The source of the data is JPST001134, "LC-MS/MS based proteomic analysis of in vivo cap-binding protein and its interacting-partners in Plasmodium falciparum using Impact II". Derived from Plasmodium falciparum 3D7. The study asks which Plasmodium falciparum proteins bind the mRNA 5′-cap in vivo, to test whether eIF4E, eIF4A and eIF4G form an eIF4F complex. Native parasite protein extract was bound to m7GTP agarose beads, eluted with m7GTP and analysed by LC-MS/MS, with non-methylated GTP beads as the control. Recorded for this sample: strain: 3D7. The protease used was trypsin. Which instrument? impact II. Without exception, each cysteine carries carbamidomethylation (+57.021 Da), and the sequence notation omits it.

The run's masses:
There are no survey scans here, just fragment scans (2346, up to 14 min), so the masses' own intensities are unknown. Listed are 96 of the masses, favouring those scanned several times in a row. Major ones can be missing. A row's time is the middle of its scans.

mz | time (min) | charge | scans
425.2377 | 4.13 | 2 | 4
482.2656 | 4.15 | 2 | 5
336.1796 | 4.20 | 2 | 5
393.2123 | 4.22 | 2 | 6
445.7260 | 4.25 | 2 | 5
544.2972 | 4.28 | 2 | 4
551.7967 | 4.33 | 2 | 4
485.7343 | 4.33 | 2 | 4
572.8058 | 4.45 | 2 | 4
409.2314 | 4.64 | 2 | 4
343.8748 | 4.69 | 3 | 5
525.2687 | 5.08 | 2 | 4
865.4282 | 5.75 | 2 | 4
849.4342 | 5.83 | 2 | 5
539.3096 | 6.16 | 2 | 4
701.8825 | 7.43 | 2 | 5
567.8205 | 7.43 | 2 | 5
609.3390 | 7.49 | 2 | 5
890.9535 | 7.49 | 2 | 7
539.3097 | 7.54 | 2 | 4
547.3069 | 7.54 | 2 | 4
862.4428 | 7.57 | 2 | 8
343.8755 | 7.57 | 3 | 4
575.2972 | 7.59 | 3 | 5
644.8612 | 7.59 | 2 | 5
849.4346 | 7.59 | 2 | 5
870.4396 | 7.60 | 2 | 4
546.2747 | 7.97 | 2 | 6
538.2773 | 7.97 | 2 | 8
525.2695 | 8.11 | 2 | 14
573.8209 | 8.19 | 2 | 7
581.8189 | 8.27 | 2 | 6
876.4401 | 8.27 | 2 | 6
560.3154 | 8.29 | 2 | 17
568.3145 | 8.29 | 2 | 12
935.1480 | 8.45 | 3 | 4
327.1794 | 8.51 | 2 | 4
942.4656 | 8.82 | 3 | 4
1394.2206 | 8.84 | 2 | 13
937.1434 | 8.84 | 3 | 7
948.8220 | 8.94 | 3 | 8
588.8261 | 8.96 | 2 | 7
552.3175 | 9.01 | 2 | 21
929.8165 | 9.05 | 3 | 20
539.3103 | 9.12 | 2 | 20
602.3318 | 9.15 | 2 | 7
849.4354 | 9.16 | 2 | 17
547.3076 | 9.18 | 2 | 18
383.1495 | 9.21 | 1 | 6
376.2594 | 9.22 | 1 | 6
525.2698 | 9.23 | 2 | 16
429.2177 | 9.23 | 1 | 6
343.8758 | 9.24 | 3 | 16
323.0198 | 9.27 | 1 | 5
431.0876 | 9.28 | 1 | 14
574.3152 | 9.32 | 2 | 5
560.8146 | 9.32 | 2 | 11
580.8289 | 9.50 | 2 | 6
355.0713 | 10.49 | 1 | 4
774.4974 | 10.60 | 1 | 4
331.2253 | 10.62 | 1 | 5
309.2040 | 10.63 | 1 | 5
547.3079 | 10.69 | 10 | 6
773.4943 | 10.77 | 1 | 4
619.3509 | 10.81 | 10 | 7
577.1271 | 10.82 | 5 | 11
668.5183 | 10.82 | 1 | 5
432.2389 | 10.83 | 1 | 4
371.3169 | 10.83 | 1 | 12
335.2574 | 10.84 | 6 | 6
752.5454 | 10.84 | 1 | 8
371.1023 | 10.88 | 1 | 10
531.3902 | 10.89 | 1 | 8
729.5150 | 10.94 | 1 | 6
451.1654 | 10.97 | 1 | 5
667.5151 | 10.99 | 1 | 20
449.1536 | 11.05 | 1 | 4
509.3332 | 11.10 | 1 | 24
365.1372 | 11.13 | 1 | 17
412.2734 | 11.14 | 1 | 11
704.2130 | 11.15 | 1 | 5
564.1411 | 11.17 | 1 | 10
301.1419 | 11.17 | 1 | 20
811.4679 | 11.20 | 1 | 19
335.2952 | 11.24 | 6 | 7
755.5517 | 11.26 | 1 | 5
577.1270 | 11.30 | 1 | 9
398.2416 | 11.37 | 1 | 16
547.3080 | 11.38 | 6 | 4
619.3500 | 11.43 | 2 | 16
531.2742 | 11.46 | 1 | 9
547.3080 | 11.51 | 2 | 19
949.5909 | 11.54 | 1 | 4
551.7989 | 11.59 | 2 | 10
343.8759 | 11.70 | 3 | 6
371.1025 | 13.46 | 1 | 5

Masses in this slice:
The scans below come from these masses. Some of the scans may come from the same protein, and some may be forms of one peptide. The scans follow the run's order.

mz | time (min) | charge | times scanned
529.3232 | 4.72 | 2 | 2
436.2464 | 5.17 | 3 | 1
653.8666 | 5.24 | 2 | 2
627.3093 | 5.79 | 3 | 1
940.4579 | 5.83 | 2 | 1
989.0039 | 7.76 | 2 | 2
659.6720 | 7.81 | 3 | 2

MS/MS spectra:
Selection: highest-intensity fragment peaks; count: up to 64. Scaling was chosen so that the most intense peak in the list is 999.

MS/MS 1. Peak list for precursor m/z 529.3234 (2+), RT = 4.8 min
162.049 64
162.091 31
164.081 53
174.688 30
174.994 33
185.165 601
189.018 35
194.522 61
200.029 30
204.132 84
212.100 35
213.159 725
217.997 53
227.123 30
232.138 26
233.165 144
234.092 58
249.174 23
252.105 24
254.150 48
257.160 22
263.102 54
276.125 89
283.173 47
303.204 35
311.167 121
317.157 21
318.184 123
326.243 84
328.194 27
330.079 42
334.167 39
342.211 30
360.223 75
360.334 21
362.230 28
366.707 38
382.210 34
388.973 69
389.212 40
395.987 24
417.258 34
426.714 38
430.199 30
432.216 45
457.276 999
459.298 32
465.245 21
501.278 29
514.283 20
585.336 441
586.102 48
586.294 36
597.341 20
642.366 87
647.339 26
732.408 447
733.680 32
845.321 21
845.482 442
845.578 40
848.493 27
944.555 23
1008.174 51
Suggested sequence: IVLFGAPGVGK
Estimated probability: 0.99
Other candidates: none
Source protein: GTP:AMP phosphotransferase (GAK, Q8I1T1)
What each peak is:
457.276	y5
213.159	b2
185.165	a2
732.408	y8
845.482	y9
585.336	y7
204.132	y2
326.243	b3
360.223	y4
254.150	internal PGV
366.707	y8^2
303.204	y3
342.211	y4-18
944.555	y10

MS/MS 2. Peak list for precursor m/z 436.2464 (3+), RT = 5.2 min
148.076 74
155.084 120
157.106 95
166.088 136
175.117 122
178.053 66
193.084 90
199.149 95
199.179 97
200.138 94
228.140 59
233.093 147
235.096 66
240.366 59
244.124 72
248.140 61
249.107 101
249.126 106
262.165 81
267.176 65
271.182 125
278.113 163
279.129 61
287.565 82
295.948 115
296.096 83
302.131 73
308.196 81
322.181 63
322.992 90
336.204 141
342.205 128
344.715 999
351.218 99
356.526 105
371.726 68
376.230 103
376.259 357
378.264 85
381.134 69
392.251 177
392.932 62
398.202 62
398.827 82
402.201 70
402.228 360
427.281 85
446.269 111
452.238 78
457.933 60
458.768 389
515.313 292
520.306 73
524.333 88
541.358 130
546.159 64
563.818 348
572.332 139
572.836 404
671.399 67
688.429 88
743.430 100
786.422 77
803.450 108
Suggested sequence: YNLIDFPLRR
Estimated probability: 0.99
Other candidates: none
Source protein: GTP:AMP phosphotransferase (GAK, Q8I1T1)
What each peak is:
344.715	y5^2
458.768	y7^2
402.228	y6^2
563.818	y9-17^2
515.313	y8^2
278.113	b2
336.204	y5-17^2
572.332	y9^2
541.358	y4
342.205	internal LID
271.182	y4^2
175.117	y1
803.450	y6
157.106	y1-18
524.333	y4-17
688.429	y5
427.281	y3-17
786.422	y6-17
671.399	y5-17

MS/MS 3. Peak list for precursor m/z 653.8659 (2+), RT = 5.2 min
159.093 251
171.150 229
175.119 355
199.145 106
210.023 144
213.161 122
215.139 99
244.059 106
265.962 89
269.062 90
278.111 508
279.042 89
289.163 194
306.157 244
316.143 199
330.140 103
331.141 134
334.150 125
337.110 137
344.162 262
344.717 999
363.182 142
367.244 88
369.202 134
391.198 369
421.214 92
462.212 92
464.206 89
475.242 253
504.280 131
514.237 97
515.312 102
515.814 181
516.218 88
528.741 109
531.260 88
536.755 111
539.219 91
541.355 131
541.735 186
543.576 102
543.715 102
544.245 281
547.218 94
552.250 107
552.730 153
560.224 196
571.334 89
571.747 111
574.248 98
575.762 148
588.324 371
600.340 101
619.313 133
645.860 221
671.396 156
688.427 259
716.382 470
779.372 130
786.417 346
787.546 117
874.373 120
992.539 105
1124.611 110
Same neutral mass as scan 2, in a different charge state and at about the same time. The peaks in common include scan 2's b2, y1, y4, y5, y5^2 and y8^2.
Suggested sequence: YNLIDFPLRR
Estimated probability: 0.98
Other candidates: none
Source protein: GTP:AMP phosphotransferase (GAK, Q8I1T1)
What each peak is:
344.717	y5^2
278.111	b2
391.198	b3
175.119	y1
786.417	y6-17
688.427	y5
671.396	y5-17
619.313	b5
504.280	b4
541.355	y4
515.312	y8^2
367.244	internal PLR

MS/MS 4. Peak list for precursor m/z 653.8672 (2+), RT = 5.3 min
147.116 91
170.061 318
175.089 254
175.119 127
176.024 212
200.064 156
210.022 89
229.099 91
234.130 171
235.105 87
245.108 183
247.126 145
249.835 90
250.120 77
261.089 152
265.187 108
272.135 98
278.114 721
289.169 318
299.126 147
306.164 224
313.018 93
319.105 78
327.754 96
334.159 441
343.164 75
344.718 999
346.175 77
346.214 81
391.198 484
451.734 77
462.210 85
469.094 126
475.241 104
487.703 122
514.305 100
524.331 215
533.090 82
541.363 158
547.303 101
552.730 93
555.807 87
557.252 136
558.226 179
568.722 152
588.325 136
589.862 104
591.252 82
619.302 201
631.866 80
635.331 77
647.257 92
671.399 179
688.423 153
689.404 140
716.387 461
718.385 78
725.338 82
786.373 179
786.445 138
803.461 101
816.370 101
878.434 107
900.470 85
The same neutral mass as scan 2, in a different charge state and at about the same time. Recurring here: that scan's b2, y1, y4, y5, y5^2 and y6.
Suggested sequence: YNLIDFPLRR
Estimated probability: 0.99
Other candidates: none
Source protein: GTP:AMP phosphotransferase (GAK, Q8I1T1)
What each peak is:
344.718	y5^2
278.114	b2
391.198	b3
524.331	y4-17
619.302	b5
671.399	y5-17
541.363	y4
688.423	y5
261.089	b2-17
175.119	y1
803.461	y6
250.120	a2

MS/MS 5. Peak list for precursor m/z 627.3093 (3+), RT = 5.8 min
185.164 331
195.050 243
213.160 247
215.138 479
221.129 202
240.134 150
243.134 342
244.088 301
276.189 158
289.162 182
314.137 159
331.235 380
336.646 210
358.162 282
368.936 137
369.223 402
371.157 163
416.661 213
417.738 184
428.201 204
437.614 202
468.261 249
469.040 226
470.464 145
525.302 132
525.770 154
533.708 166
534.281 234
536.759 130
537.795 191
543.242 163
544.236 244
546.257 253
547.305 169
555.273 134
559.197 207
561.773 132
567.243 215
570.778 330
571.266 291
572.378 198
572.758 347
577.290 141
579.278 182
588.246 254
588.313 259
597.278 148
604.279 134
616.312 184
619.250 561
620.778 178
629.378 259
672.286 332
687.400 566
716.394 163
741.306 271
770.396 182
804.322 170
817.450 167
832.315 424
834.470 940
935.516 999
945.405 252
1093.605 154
Suggested sequence: IEDAGGECLTFDQLALK
Estimated probability: 0.99
Other candidates: none
Source protein: 60S ribosomal protein L18-2, putative (PF3D7_1341300, C0H5G3)
What each peak is:
935.516	y8
834.470	y7
687.400	y6
215.138	a2
832.315	b8
331.235	y3
243.134	b2
672.286	b7
358.162	b3
945.405	b9
468.261	y8^2
572.378	y5
417.738	y7^2
804.322	a8
817.450	y7-17
543.242	b6

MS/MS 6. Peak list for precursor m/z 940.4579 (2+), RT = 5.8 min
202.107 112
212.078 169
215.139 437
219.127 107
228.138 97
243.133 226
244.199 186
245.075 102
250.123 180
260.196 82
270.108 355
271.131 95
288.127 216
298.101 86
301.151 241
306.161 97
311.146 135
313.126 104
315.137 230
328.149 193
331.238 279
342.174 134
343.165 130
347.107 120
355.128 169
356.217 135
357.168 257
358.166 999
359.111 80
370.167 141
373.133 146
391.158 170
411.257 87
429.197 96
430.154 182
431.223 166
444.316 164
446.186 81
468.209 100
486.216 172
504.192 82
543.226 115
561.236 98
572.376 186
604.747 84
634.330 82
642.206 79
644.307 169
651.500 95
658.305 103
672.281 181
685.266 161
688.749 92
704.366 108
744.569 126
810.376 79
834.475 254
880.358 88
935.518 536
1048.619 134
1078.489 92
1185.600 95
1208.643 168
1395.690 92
The same neutral mass as scan 5, in a different charge state and at about the same time. The peaks in common include that scan's b2, b3, b7, y3, y5, y7 and y8.
Suggested sequence: IEDAGGECLTFDQLALK
Estimated probability: 0.99
Other candidates: none
Source protein: 60S ribosomal protein L18-2, putative (PF3D7_1341300, C0H5G3)
What each peak is:
358.166	b3
935.518	y8
215.139	a2
331.238	y3
834.475	y7
243.133	b2
572.376	y5
672.281	b7
486.216	b5
391.158	internal FDQ
1208.643	y10
444.316	y4
373.133	internal EDAG
468.209	b5-18
429.197	b4
260.196	y2
810.376	y15-18^2

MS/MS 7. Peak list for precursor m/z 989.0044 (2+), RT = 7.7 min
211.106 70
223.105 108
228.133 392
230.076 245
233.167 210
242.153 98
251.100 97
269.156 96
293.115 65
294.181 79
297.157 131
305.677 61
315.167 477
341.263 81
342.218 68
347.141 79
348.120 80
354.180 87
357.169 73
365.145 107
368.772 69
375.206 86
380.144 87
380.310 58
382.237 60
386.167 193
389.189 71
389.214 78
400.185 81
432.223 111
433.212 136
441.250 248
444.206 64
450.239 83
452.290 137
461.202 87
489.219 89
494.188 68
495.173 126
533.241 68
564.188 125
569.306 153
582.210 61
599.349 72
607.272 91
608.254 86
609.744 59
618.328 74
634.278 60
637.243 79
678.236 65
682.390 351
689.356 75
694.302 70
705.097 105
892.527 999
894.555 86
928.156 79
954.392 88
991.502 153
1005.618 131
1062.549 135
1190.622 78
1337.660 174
Suggested sequence: LNSYESDYIPIIQFFK
Estimated probability: 0.99
Other candidates: none
Source protein: GTP:AMP phosphotransferase (GAK, Q8I1T1)
What each peak is:
892.527	y7
315.167	b3
228.133	b2
682.390	y5
441.250	y3
569.306	y4
452.290	internal PIIQ
297.157	b3-18
1005.618	y8
495.173	internal YESD
365.145	internal NSY
607.272	b5
954.392	b8-18
461.202	b4-17
380.144	internal SYE
294.181	y2
211.106	b2-17
694.302	b6
494.188	internal NSYE
293.115	internal YE

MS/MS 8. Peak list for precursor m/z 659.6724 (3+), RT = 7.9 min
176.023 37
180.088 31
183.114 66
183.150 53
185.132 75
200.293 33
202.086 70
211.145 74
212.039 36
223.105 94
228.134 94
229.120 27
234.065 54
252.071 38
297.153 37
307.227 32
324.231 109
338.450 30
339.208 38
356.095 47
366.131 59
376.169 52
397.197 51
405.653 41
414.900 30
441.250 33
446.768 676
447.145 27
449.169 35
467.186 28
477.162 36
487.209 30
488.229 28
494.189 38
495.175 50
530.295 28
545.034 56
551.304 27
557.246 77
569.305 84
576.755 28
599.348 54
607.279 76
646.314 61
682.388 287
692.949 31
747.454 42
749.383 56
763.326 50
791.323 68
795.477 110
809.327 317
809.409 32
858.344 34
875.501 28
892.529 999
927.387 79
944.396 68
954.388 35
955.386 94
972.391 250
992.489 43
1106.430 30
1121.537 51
The same neutral mass as scan 7, at another charge and at about the same time. Recurring here: scan 7's b2, b5, y3, y4, y5 and y7.
Suggested sequence: LNSYESDYIPIIQFFK
Estimated probability: 0.99
Other candidates: none
Source protein: GTP:AMP phosphotransferase (GAK, Q8I1T1)
What each peak is:
892.529	y7
446.768	y7^2
809.327	b7
682.388	y5
972.391	b8
795.477	y6
228.134	b2
569.305	y4
607.279	b5
211.145	internal IP
944.396	a8
791.323	b7-18
366.131	internal SDY
183.150	internal IP-28
495.175	internal YESD
494.189	internal NSYE
297.153	b3-18
954.388	b8-18
441.250	y3
875.501	y7-17

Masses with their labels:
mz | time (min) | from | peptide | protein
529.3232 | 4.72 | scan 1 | IVLFGAPGVGK | GAK
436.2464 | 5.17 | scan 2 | YNLIDFPLRR | GAK
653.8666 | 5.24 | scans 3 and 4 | YNLIDFPLRR | GAK
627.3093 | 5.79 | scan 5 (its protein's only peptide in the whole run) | IEDAGGECLTFDQLALK | 60S ribosomal protein L18-2, putative (C0H5G3) (rests on one peptide)
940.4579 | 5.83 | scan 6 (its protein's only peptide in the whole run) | IEDAGGECLTFDQLALK | 60S ribosomal protein L18-2, putative (C0H5G3) (rests on one peptide)
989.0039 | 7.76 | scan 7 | LNSYESDYIPIIQFFK | GAK
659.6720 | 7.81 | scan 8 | LNSYESDYIPIIQFFK | GAK

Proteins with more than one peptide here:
- Scans 1, 2, 3, 4, 7 and 8: 3 peptides of GTP:AMP phosphotransferase (GAK, Q8I1T1). These scans cover residues 3-13, 179-194 and 198-207 of its 229 residues.